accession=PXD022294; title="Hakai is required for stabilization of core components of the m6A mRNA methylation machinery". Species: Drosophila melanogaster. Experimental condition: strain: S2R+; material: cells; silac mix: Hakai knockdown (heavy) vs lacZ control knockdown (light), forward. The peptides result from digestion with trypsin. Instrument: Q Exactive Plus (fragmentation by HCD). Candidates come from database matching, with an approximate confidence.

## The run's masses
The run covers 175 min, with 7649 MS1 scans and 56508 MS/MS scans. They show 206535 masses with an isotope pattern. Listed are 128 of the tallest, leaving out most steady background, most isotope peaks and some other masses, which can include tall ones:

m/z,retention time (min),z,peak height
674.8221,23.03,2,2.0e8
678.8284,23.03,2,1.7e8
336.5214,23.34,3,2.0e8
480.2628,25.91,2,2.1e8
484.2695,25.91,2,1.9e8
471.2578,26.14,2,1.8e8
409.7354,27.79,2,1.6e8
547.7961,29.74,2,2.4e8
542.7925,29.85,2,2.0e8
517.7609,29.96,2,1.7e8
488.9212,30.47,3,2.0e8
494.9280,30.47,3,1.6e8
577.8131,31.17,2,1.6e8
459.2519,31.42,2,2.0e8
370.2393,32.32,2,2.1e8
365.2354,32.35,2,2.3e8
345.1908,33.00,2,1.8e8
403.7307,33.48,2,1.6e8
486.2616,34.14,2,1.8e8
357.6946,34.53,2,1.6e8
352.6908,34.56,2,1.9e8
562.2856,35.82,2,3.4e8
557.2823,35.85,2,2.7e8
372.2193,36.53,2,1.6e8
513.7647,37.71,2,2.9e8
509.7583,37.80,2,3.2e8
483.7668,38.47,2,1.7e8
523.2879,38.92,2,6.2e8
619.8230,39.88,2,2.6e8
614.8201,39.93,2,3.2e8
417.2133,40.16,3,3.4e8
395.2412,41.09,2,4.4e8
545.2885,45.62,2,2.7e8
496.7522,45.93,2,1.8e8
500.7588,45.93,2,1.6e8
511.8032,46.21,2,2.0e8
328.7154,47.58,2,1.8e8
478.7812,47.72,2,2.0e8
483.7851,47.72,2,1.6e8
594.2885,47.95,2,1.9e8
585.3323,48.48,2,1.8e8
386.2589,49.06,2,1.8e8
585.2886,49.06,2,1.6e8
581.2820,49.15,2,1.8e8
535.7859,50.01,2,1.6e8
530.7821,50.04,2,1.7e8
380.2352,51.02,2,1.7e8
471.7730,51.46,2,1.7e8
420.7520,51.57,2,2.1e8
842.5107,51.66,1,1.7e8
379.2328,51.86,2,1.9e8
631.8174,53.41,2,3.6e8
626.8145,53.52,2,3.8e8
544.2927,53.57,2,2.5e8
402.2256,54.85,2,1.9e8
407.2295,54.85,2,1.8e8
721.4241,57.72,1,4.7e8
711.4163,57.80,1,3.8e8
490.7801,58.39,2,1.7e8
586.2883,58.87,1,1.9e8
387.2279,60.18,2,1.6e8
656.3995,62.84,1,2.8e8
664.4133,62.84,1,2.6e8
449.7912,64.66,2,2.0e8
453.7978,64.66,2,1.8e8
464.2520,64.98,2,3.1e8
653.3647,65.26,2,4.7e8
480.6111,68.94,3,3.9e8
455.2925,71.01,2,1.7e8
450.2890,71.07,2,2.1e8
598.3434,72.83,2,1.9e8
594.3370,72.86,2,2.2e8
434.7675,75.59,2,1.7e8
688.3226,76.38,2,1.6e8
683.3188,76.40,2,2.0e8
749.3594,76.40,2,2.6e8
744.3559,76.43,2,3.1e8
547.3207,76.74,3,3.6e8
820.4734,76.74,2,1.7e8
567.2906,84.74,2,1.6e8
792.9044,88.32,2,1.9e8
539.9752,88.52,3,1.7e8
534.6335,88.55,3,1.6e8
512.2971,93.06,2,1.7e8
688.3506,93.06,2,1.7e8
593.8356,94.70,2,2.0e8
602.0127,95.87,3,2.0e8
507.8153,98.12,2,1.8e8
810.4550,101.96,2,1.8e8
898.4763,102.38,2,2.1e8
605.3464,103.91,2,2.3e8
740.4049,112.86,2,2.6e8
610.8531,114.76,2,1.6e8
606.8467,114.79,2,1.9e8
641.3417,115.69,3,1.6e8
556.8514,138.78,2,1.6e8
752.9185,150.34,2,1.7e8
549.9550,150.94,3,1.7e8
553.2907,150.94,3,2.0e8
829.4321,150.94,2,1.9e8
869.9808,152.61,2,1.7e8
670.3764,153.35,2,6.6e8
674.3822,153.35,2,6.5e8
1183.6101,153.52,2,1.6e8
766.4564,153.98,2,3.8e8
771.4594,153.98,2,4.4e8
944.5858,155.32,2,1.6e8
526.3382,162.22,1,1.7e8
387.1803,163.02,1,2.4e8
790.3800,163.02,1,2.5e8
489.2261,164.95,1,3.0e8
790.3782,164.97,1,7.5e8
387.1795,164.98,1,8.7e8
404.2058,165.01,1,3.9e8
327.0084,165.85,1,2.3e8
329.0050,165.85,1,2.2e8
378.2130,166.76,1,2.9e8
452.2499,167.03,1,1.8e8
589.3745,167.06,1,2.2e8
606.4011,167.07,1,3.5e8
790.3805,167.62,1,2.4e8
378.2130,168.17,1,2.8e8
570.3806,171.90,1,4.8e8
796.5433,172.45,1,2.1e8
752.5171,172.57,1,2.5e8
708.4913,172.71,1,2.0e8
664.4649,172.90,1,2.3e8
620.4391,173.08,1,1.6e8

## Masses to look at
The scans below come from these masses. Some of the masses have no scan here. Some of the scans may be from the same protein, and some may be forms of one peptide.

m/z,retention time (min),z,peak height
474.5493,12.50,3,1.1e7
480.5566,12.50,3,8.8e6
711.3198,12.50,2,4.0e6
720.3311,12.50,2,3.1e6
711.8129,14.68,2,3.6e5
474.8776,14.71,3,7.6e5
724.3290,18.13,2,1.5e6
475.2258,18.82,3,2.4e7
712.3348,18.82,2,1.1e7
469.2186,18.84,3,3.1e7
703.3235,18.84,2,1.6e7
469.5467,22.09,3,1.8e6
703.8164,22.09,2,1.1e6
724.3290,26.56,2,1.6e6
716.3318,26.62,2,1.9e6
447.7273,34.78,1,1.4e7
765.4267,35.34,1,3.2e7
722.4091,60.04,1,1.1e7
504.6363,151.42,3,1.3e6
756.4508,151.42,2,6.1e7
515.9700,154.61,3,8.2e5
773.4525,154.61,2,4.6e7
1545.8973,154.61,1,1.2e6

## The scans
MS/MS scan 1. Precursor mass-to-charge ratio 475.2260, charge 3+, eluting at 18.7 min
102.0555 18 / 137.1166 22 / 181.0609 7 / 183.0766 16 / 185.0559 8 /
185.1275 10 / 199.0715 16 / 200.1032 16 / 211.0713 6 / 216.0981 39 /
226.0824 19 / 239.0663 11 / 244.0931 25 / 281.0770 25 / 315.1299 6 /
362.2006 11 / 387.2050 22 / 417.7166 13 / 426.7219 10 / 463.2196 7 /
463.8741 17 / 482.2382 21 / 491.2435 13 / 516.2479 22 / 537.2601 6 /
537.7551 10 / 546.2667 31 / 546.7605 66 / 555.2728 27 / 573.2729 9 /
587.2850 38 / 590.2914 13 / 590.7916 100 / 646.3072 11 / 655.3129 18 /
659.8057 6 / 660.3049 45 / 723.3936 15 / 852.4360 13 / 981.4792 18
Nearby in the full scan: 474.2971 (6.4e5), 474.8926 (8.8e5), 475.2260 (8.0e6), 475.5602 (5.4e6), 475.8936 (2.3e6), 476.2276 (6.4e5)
Fragment matches:
mz,ion
185.1275,y1
387.2050,y3
516.2479,y4
587.2850,y5
723.3936,y6
362.2006,y6 2+
852.4360,y7
426.7219,y7 2+
981.4792,y8
491.2435,y8 2+
555.2728,y9 2+
590.7916,y10 2+
655.3129,y11 2+
244.0931,b2
315.1299,b3
417.7166,y7-H2O 2+
482.2382,y8-H2O 2+
546.2667,y9-H2O 2+
546.7605,y9-NH3 2+
646.3072,y11-H2O 2+
226.0824,b2-H2O
216.0981,a2
200.1032,int. AQ
102.0555,Imm-E
Candidate: NEAQEEK[Label:13C(6)15N(2)]AEMAR[Label:13C(6)15N(4)] (99%)
Protein: T-complex protein 1 subunit beta (CCT2, Q9W392)

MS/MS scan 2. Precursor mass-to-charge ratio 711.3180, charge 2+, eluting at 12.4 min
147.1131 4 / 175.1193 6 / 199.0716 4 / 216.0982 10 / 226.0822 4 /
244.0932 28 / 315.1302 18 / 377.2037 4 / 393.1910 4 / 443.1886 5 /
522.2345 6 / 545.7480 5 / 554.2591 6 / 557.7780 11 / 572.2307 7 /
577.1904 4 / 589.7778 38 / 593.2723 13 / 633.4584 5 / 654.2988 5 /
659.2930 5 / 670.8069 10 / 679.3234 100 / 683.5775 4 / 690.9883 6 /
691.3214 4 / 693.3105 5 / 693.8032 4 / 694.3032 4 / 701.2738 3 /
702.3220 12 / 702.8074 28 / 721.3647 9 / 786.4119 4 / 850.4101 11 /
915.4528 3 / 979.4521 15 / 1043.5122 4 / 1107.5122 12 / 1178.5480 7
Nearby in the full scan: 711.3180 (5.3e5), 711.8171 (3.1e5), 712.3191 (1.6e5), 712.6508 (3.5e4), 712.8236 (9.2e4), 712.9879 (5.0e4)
Against scan 1, this peptide measures about 2.03 Da lighter. Recurring here: that scan's b2 and b3. Moved by the same mass, divided by the ion's charge: that scan's y6 to 721.3647, y7 to 850.4101, y8 to 979.4521, y9 2+ to 554.2591, y10 2+ to 589.7778.
Fragment matches:
mz,ion
175.1193,y1
393.1910,y3
522.2345,y4
593.2723,y5
721.3647,y6
850.4101,y7
979.4521,y8
1107.5122,y9
554.2591,y9 2+
1178.5480,y10
589.7778,y10 2+
654.2988,y11 2+
244.0932,b2
315.1302,b3
443.1886,b4
572.2307,b5
701.2738,b6
786.4119,y7-CH4SO
915.4528,y8-CH4SO
1043.5122,y9-CH4SO
545.7480,y9-NH3 2+
557.7780,y10-CH4SO 2+
226.0822,b2-H2O
216.0982,a2
679.3234,p-CH4SO 2+
702.3220,p-H2O 2+
702.8074,p-NH3 2+
Candidate: NEAQEEKAEM[Oxidation]AR (90%)
Protein: T-complex protein 1 subunit beta (CCT2, Q9W392)

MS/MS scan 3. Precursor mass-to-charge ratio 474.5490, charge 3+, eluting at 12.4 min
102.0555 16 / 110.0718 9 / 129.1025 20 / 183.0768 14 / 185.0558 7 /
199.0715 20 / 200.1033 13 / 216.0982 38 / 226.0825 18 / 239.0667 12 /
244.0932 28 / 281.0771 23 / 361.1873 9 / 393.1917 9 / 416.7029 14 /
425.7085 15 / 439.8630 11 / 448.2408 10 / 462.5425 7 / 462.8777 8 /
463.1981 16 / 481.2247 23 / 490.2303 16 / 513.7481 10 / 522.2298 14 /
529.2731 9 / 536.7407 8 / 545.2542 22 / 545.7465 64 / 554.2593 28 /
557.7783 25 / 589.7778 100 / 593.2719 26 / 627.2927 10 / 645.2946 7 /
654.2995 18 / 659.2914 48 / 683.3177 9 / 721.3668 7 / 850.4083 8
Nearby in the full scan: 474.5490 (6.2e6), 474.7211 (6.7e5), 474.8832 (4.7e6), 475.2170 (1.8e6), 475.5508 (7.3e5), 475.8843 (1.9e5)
Same neutral mass as scan 2, at another charge and at about the same time. Shared peaks include scan 2's y3, y4, y5, y6, y7, y9 2+, y10 2+ and y11 2+.
Fragment matches:
mz,ion
393.1917,y3
522.2298,y4
593.2719,y5
721.3668,y6
361.1873,y6 2+
850.4083,y7
425.7085,y7 2+
490.2303,y8 2+
554.2593,y9 2+
589.7778,y10 2+
654.2995,y11 2+
244.0932,b2
529.2731,y5-CH4SO
416.7029,y7-H2O 2+
481.2247,y8-H2O 2+
545.2542,y9-H2O 2+
545.7465,y9-NH3 2+
557.7783,y10-CH4SO 2+
645.2946,y11-H2O 2+
226.0825,b2-H2O
216.0982,a2
200.1033,int. AQ
102.0555,Imm-E
Candidate: NEAQEEKAEM[Oxidation]AR (99%)
Protein: T-complex protein 1 subunit beta (CCT2, Q9W392)

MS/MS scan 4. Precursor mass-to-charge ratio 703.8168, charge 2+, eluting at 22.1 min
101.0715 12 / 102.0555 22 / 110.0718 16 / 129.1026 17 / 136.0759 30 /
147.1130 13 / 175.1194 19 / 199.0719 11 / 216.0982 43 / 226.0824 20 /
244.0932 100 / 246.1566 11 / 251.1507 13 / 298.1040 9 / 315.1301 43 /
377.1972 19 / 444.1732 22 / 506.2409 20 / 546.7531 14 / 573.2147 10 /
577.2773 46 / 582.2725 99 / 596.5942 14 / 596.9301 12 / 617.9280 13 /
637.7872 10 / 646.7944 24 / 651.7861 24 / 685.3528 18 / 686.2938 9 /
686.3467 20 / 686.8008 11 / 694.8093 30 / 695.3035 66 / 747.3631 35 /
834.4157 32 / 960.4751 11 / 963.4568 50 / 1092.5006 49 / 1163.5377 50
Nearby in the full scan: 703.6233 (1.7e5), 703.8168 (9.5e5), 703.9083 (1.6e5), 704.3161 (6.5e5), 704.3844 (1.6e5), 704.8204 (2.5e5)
Relative to scan 2, the neutral mass is about 15.00 Da lighter. Recurring here: scan 2's b2, b3 and y1. Moved by the same mass, divided by the ion's charge: that scan's y9 to 1092.5006, y9 2+ to 546.7531, y10 to 1163.5377, y10 2+ to 582.2725, y11 2+ to 646.7944.
Fragment matches:
mz,ion
175.1194,y1
246.1566,y2
377.1972,y3
506.2409,y4
577.2773,y5
834.4157,y7
963.4568,y8
1092.5006,y9
546.7531,y9 2+
1163.5377,y10
582.2725,y10 2+
646.7944,y11 2+
244.0932,b2
315.1301,b3
444.1732,b4
573.2147,b5
637.7872,y11-H2O 2+
226.0824,b2-H2O
298.1040,b3-NH3
216.0982,a2
694.8093,p-H2O 2+
695.3035,p-NH3 2+
102.0555,Imm-E
Candidate: NEAQ[Deamidated]EEKAEMAR (99%)
Protein: T-complex protein 1 subunit beta (CCT2, Q9W392)

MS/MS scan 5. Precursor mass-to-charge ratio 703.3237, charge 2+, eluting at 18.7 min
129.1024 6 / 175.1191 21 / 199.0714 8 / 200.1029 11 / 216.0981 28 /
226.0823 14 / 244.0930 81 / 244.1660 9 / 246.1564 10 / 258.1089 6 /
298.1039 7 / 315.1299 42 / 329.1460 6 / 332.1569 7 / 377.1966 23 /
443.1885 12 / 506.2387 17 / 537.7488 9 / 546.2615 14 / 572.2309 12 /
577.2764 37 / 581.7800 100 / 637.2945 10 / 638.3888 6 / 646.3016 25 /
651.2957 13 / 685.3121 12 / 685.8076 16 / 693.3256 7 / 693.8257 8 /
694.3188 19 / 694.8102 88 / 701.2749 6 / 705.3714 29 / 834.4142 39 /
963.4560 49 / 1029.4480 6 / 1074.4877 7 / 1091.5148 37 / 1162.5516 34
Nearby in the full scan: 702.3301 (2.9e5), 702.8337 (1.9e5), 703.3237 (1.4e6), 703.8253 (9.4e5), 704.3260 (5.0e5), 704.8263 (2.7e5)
Compared with scan 4, this peptide measures about 0.99 Da lighter. The peaks in common include that scan's b3, y1, y2, y3, y4, y5, y7 and y8. Moved by the same mass, divided by the ion's charge: scan 4's b4 to 443.1885, b5 to 572.2309, y9 to 1091.5148, y9 2+ to 546.2615, y10 to 1162.5516.
Fragment matches:
mz,ion
175.1191,y1
246.1564,y2
377.1966,y3
506.2387,y4
577.2764,y5
705.3714,y6
834.4142,y7
963.4560,y8
1091.5148,y9
546.2615,y9 2+
1162.5516,y10
581.7800,y10 2+
646.3016,y11 2+
244.0930,b2
315.1299,b3
443.1885,b4
572.2309,b5
701.2749,b6
1029.4480,b9
1074.4877,y9-NH3
537.7488,y9-NH3 2+
637.2945,y11-H2O 2+
226.0823,b2-H2O
298.1039,b3-NH3
216.0981,a2
694.3188,p-H2O 2+
694.8102,p-NH3 2+
200.1029,int. AQ
258.1089,int. QE
329.1460,int. EAQ
Candidate: NEAQEEKAEMAR (99%)
Protein: T-complex protein 1 subunit beta (CCT2, Q9W392)

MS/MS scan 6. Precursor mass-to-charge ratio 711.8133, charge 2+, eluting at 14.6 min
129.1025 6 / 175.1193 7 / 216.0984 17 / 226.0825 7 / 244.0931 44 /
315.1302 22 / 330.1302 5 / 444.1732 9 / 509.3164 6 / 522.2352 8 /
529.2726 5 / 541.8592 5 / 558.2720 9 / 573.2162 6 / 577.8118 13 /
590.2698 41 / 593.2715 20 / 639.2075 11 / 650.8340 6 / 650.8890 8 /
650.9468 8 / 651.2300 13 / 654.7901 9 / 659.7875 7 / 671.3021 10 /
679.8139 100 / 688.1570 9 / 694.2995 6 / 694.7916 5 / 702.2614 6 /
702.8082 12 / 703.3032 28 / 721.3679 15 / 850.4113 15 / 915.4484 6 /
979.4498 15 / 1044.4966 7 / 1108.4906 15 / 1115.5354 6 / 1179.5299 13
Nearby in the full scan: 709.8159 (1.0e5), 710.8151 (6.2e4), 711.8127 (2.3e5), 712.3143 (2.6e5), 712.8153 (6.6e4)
Compared with scan 3, this peptide measures about 0.99 Da heavier. Shared peaks include that scan's b2, y4, y5, y6 and y7. Shifted by that mass, divided by the ion's charge: that scan's y10 2+ to 590.2698, y11 2+ to 654.7901.
Fragment matches:
mz,ion
175.1193,y1
522.2352,y4
593.2715,y5
721.3679,y6
850.4113,y7
979.4498,y8
1108.4906,y9
1179.5299,y10
590.2698,y10 2+
654.7901,y11 2+
244.0931,b2
315.1302,b3
444.1732,b4
573.2162,b5
702.2614,b6
529.2726,y5-CH4SO
915.4484,y8-CH4SO
1044.4966,y9-CH4SO
1115.5354,y10-CH4SO
558.2720,y10-CH4SO 2+
226.0825,b2-H2O
216.0984,a2
679.8139,p-CH4SO 2+
702.8082,p-H2O 2+
703.3032,p-NH3 2+
330.1302,int. EAQ[Deamidated]
Candidate: NEAQ[Deamidated]EEKAEM[Oxidation]AR (99%)
Protein: T-complex protein 1 subunit beta (CCT2, Q9W392)

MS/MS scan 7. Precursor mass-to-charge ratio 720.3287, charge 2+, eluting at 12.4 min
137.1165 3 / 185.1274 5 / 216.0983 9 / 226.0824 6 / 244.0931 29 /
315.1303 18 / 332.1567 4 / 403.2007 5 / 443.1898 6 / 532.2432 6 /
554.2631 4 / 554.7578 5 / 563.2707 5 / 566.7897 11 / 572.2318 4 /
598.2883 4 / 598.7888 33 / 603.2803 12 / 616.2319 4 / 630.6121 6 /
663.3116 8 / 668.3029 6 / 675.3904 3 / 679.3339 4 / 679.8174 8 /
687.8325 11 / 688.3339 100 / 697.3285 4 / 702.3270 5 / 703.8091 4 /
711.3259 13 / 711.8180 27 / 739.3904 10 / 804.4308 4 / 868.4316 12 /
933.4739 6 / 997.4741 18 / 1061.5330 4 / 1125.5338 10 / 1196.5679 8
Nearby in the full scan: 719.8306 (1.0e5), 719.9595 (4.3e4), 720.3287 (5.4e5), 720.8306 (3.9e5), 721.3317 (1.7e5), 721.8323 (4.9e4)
Relative to scan 1, this peptide measures about 15.99 Da heavier. The peaks in common include that scan's b2, b3 and y1. Moved by the same mass: scan 1's y3 to 403.2007, y4 to 532.2432, y5 to 603.2803, y6 to 739.3904, y7 to 868.4316.
Fragment matches:
mz,ion
185.1274,y1
403.2007,y3
532.2432,y4
603.2803,y5
739.3904,y6
868.4316,y7
997.4741,y8
1125.5338,y9
563.2707,y9 2+
1196.5679,y10
598.7888,y10 2+
663.3116,y11 2+
244.0931,b2
315.1303,b3
443.1898,b4
572.2318,b5
675.3904,y6-CH4SO
804.4308,y7-CH4SO
933.4739,y8-CH4SO
1061.5330,y9-CH4SO
554.2631,y9-H2O 2+
554.7578,y9-NH3 2+
566.7897,y10-CH4SO 2+
226.0824,b2-H2O
216.0983,a2
688.3339,p-CH4SO 2+
711.3259,p-H2O 2+
711.8180,p-NH3 2+
Candidate: NEAQEEK[Label:13C(6)15N(2)]AEM[Oxidation]AR[Label:13C(6)15N(4)] (90%)
Protein: T-complex protein 1 subunit beta (CCT2, Q9W392)

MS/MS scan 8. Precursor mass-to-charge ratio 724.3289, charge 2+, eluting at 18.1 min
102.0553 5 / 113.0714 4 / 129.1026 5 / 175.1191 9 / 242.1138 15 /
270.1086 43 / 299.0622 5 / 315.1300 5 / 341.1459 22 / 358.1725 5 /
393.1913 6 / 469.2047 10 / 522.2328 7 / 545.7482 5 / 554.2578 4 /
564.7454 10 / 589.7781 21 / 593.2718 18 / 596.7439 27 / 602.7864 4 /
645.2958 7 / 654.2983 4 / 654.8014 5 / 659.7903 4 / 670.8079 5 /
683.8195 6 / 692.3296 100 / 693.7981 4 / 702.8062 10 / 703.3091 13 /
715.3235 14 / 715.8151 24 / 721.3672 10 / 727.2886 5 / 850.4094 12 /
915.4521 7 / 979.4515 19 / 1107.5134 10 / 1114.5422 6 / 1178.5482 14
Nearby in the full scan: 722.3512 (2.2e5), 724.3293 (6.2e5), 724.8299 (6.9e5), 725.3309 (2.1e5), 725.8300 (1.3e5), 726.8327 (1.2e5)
Relative to scan 3, the neutral mass is about 26.02 Da heavier. The peaks in common include scan 3's y3, y4, y5, y6, y7, y9 2+, y10 2+ and y11 2+. Shifted by that mass: that scan's b2 to 270.1086.
Fragment matches:
mz,ion
175.1191,y1
393.1913,y3
522.2328,y4
593.2718,y5
721.3672,y6
850.4094,y7
979.4515,y8
1107.5134,y9
554.2578,y9 2+
1178.5482,y10
589.7781,y10 2+
654.2983,y11 2+
270.1086,b2
341.1459,b3
469.2047,b4
727.2886,b6
915.4521,y8-CH4SO
545.7482,y9-NH3 2+
1114.5422,y10-CH4SO
645.2958,y11-H2O 2+
113.0714,a1
242.1138,a2
692.3296,p-CH4SO 2+
715.3235,p-H2O 2+
715.8151,p-NH3 2+
102.0553,Imm-E
654.8014,y11 2+ M+1
Candidate: [Delta:H(2)C(2)]-NEAQEEKAEM[Oxidation]AR (90%)
Protein: T-complex protein 1 subunit beta (CCT2, Q9W392)

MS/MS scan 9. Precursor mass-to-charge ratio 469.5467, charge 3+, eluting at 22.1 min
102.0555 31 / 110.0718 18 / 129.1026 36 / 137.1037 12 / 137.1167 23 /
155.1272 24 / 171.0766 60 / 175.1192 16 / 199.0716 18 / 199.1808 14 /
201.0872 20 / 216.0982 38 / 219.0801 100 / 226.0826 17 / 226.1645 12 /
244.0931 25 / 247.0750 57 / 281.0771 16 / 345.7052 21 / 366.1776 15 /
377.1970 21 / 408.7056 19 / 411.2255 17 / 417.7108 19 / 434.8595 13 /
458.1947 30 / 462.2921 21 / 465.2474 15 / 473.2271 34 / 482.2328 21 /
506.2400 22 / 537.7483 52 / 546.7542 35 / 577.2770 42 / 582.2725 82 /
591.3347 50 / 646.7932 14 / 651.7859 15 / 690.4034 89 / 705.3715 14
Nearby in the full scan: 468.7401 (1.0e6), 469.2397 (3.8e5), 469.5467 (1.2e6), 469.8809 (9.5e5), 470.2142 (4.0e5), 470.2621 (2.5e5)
The same neutral mass as scan 4, in a different charge state and at about the same time. Shared peaks include that scan's b2, y1, y3, y4, y5, y9 2+, y10 2+ and y11 2+.
Fragment matches:
mz,ion
175.1192,y1
377.1970,y3
506.2400,y4
577.2770,y5
705.3715,y6
417.7108,y7 2+
482.2328,y8 2+
546.7542,y9 2+
582.2725,y10 2+
646.7932,y11 2+
244.0931,b2
408.7056,y7-H2O 2+
473.2271,y8-H2O 2+
537.7483,y9-H2O 2+
226.0826,b2-H2O
216.0982,a2
102.0555,Imm-E
Candidate: NEAQ[Deamidated]EEKAEMAR (99%)
Protein: T-complex protein 1 subunit beta (CCT2, Q9W392)

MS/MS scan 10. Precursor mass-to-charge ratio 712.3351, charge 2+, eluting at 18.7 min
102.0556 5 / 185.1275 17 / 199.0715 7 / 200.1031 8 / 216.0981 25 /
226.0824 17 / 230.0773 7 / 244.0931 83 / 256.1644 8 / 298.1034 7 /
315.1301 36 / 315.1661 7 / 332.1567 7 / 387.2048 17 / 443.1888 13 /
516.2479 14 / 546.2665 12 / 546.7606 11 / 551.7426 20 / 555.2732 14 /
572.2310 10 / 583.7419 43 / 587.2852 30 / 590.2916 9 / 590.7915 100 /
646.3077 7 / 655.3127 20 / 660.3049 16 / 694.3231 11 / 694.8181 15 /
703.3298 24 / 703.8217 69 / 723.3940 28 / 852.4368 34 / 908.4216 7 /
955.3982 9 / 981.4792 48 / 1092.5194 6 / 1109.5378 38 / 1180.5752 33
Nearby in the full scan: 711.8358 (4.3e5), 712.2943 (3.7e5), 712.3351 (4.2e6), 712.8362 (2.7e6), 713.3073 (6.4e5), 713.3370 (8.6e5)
Same neutral mass as scan 1, at another charge and at about the same time. The peaks in common include scan 1's y4, y5, y6, y7, y8, y9 2+, y10 2+ and y11 2+.
Fragment matches:
mz,ion
185.1275,y1
256.1644,y2
387.2048,y3
516.2479,y4
587.2852,y5
723.3940,y6
852.4368,y7
981.4792,y8
1109.5378,y9
555.2732,y9 2+
1180.5752,y10
590.7915,y10 2+
655.3127,y11 2+
244.0931,b2
315.1301,b3
443.1888,b4
572.2310,b5
908.4216,b8
1092.5194,y9-NH3
546.2665,y9-H2O 2+
546.7606,y9-NH3 2+
646.3077,y11-H2O 2+
226.0824,b2-H2O
298.1034,b3-NH3
216.0981,a2
703.3298,p-H2O 2+
703.8217,p-NH3 2+
200.1031,int. AQ
102.0556,Imm-E
Candidate: NEAQEEK[Label:13C(6)15N(2)]AEMAR[Label:13C(6)15N(4)] (99%)
Protein: T-complex protein 1 subunit beta (CCT2, Q9W392)

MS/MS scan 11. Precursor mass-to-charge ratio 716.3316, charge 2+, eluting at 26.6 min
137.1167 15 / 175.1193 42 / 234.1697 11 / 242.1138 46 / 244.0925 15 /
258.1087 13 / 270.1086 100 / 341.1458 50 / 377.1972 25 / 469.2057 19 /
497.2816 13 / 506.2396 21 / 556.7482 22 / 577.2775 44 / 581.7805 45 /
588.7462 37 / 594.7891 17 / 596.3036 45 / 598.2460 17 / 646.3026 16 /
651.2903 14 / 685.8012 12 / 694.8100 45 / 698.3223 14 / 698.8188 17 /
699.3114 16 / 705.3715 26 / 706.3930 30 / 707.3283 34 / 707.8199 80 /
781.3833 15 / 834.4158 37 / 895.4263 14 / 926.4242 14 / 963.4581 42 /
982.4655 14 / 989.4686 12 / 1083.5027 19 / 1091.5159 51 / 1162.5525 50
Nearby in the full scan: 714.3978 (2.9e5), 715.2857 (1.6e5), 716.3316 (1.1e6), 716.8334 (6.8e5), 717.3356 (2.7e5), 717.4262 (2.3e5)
Relative to scan 8, this peptide measures about 15.99 Da lighter. Shared peaks include scan 8's b2, b3, b4 and y1. Moved by the same mass: that scan's y3 to 377.1972, y4 to 506.2396, y5 to 577.2775, y6 to 705.3715, y7 to 834.4158.
Fragment matches:
mz,ion
175.1193,y1
377.1972,y3
506.2396,y4
577.2775,y5
705.3715,y6
834.4158,y7
963.4581,y8
1091.5159,y9
1162.5525,y10
581.7805,y10 2+
646.3026,y11 2+
270.1086,b2
341.1458,b3
469.2057,b4
598.2460,b5
926.4242,b8
242.1138,a2
707.3283,p-H2O 2+
707.8199,p-NH3 2+
258.1087,int. QE
Candidate: [Delta:H(2)C(2)]-NEAQEEKAEMAR (90%)
Protein: T-complex protein 1 subunit beta (CCT2, Q9W392)

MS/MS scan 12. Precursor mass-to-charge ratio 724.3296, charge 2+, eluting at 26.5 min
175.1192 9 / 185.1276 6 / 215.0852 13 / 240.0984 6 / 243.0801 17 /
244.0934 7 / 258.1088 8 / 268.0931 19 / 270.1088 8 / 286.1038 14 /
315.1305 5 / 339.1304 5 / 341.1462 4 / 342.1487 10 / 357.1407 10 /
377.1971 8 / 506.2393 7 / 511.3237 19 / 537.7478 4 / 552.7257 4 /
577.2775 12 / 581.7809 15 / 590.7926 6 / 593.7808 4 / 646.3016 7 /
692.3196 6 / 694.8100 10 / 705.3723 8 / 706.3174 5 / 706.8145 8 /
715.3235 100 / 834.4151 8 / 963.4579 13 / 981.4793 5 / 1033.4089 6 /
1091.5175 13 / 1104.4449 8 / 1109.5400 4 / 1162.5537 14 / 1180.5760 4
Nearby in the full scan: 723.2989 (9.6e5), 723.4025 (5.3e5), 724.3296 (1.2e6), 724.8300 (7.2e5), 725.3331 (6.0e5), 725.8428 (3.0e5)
Compared with scan 5, this peptide measures about 42.01 Da heavier. Shared peaks include that scan's y5, y6, y7, y8, y9, y10, y10 2+ and y11 2+. Shifted by that mass: scan 5's b2 to 286.1038, b3 to 357.1407.
Fragment matches:
mz,ion
175.1192,y1
377.1971,y3
506.2393,y4
577.2775,y5
705.3723,y6
834.4151,y7
963.4579,y8
1091.5175,y9
1162.5537,y10
581.7809,y10 2+
646.3016,y11 2+
286.1038,b2
357.1407,b3
537.7478,y9-NH3 2+
268.0931,b2-H2O
339.1304,b3-H2O
258.1088,a2
715.3235,p-H2O 2+
Candidate: [Acetyl]-NEAQEEKAEMAR (80%)
Protein: T-complex protein 1 subunit beta (CCT2, Q9W392), if the peptide is right

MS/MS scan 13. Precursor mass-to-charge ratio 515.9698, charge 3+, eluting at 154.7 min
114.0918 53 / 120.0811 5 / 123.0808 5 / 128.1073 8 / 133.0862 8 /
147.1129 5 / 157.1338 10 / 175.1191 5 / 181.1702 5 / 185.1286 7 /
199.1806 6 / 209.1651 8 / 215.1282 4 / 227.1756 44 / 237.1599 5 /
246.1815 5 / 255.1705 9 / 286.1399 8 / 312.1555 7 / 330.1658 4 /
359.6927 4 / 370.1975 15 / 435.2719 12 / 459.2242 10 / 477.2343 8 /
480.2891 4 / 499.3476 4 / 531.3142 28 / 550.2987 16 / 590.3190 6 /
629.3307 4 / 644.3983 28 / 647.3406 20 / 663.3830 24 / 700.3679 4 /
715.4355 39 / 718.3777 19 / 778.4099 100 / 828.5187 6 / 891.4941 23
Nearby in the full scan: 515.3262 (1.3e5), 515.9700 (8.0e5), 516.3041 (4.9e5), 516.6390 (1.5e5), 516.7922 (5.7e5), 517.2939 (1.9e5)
Fragment matches:
mz,ion
147.1129,y1
246.1815,y2
531.3142,y5
644.3983,y6
715.4355,y7
828.5187,y8
330.1658,b3
477.2343,b4
590.3190,b5
647.3406,b6
718.3777,b7
312.1555,b3-H2O
459.2242,b4-H2O
629.3307,b6-H2O
700.3679,b7-H2O
128.1073,a1
286.1399,int. IGD
120.0811,Imm-F
Candidate: [Acetyl]-LSSFIGAIAIGDLVK (85%)
Protein: T-complex protein 1 subunit beta (CCT2, Q9W392)

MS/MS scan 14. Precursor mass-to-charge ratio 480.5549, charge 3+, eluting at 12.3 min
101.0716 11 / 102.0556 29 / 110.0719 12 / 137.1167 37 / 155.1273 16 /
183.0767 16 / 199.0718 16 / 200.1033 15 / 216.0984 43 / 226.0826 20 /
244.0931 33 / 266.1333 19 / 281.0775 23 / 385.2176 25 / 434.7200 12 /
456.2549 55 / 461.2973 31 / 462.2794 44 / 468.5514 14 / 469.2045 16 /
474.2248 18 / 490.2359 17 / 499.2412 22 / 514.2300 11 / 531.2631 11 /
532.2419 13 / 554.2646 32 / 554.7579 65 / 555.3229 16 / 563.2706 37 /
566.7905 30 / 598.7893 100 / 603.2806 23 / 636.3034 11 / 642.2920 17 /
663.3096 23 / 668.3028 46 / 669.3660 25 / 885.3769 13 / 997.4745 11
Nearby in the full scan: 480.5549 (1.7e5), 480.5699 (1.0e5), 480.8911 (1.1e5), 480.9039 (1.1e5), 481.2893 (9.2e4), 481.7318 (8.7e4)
Same neutral mass as scan 7, in a different charge state and at about the same time. Recurring here: that scan's b2, y4, y5, y8, y9 2+, y10 2+ and y11 2+.
Fragment matches:
mz,ion
532.2419,y4
603.2806,y5
434.7200,y7 2+
997.4745,y8
499.2412,y8 2+
563.2706,y9 2+
598.7893,y10 2+
663.3096,y11 2+
244.0931,b2
514.2300,y4-H2O
490.2359,y8-H2O 2+
554.2646,y9-H2O 2+
554.7579,y9-NH3 2+
566.7905,y10-CH4SO 2+
226.0826,b2-H2O
216.0984,a2
200.1033,int. AQ
101.0716,Imm-Q
102.0556,Imm-E
Candidate: NEAQEEK[Label:13C(6)15N(2)]AEM[Oxidation]AR[Label:13C(6)15N(4)] (90%)
Protein: T-complex protein 1 subunit beta (CCT2, Q9W392)

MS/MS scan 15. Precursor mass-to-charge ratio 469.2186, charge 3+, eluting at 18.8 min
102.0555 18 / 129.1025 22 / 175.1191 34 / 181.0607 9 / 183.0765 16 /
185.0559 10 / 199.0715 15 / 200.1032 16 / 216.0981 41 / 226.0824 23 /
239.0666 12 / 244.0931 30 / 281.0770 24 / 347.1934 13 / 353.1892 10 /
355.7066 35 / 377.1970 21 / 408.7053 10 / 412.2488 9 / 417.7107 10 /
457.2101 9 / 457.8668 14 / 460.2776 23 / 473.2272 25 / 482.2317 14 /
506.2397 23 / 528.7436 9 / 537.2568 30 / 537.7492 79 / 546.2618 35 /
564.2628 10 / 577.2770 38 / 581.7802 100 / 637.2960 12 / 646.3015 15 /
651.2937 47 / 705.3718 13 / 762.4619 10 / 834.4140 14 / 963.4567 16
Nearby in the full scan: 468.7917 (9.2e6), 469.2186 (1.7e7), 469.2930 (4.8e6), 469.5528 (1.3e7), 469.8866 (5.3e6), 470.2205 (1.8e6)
Same neutral mass as scan 5, at another charge and at about the same time. Shared peaks include that scan's y4, y5, y6, y7, y8, y9 2+, y10 2+ and y11 2+.
Fragment matches:
mz,ion
175.1191,y1
377.1970,y3
506.2397,y4
577.2770,y5
705.3718,y6
353.1892,y6 2+
834.4140,y7
417.7107,y7 2+
963.4567,y8
482.2317,y8 2+
546.2618,y9 2+
581.7802,y10 2+
646.3015,y11 2+
244.0931,b2
408.7053,y7-H2O 2+
473.2272,y8-H2O 2+
537.2568,y9-H2O 2+
537.7492,y9-NH3 2+
637.2960,y11-H2O 2+
226.0824,b2-H2O
216.0981,a2
200.1032,int. AQ
102.0555,Imm-E
Candidate: NEAQEEKAEMAR (99%)
Protein: T-complex protein 1 subunit beta (CCT2, Q9W392)

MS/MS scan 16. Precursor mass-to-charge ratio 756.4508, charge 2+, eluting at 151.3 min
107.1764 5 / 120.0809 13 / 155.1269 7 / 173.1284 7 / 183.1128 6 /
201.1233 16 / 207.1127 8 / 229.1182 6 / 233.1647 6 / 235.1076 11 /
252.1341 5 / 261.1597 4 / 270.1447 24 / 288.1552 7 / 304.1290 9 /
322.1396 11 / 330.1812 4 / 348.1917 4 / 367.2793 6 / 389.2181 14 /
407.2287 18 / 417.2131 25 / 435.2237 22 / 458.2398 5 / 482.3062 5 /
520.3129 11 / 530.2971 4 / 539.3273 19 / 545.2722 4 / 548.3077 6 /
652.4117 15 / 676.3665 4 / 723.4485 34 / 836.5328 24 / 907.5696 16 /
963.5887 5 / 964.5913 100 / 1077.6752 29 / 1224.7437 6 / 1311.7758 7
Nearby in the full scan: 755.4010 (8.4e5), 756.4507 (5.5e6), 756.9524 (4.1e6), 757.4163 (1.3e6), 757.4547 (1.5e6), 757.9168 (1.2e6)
Fragment matches:
mz,ion
155.1269,y1
367.2793,y3
482.3062,y4
539.3273,y5
652.4117,y6
723.4485,y7
836.5328,y8
907.5696,y9
964.5913,y10
1077.6752,y11
1224.7437,y12
1311.7758,y13
201.1233,b2
288.1552,b3
435.2237,b4
548.3077,b5
676.3665,b7
183.1128,b2-H2O
270.1447,b3-H2O
417.2131,b4-H2O
530.2971,b5-H2O
173.1284,a2
407.2287,a4
520.3129,a5
207.1127,int. SF-CO
229.1182,int. DL
233.1647,int. FI-CO
235.1076,int. SF
261.1597,int. FI
304.1290,int. SSF-H2O
322.1396,int. SSF
330.1812,int. SFI-H2O
348.1917,int. SFI
389.2181,int. FIGA
120.0809,Imm-F
Candidate: LSSFIGAIAIGDLVK[Label:13C(6)15N(2)] (99%)
Protein: T-complex protein 1 subunit beta (CCT2, Q9W392)

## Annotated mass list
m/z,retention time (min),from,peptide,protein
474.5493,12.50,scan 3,NEAQEEKAEM[Oxidation]AR,CCT2
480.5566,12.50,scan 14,NEAQEEK[Label:13C(6)15N(2)]AEM[Oxidation]AR[Label:13C(6)15N(4)],CCT2
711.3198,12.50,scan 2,NEAQEEKAEM[Oxidation]AR,CCT2
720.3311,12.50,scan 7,NEAQEEK[Label:13C(6)15N(2)]AEM[Oxidation]AR[Label:13C(6)15N(4)],CCT2
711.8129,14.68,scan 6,NEAQ[Deamidated]EEKAEM[Oxidation]AR,CCT2
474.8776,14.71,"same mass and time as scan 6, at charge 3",NEAQ[Deamidated]EEKAEM[Oxidation]AR,CCT2
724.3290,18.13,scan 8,[Delta:H(2)C(2)]-NEAQEEKAEM[Oxidation]AR,CCT2
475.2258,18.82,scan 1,NEAQEEK[Label:13C(6)15N(2)]AEMAR[Label:13C(6)15N(4)],CCT2
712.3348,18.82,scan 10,NEAQEEK[Label:13C(6)15N(2)]AEMAR[Label:13C(6)15N(4)],CCT2
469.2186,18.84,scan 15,NEAQEEKAEMAR,CCT2
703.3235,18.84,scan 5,NEAQEEKAEMAR,CCT2
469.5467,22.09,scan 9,NEAQ[Deamidated]EEKAEMAR,CCT2
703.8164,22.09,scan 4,NEAQ[Deamidated]EEKAEMAR,CCT2
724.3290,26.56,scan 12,[Acetyl]-NEAQEEKAEMAR (uncertain),"CCT2, if the peptide is right"
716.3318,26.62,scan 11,[Delta:H(2)C(2)]-NEAQEEKAEMAR,CCT2
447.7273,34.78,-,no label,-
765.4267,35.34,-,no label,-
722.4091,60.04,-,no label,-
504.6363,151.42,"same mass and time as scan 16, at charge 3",LSSFIGAIAIGDLVK[Label:13C(6)15N(2)],CCT2
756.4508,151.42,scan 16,LSSFIGAIAIGDLVK[Label:13C(6)15N(2)],CCT2
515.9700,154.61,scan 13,[Acetyl]-LSSFIGAIAIGDLVK,CCT2
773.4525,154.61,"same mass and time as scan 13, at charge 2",[Acetyl]-LSSFIGAIAIGDLVK,CCT2
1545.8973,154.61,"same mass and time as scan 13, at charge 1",[Acetyl]-LSSFIGAIAIGDLVK,CCT2

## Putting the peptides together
- Scans 1, 2, 3, 4, 5, 6, 7, 8, 9, 10, 11, 13, 14, 15 and 16: 2 peptides of T-complex protein 1 subunit beta (CCT2, Q9W392). These scans cover residues 13-39 of its 535 residues. Scan 12 may belong here too.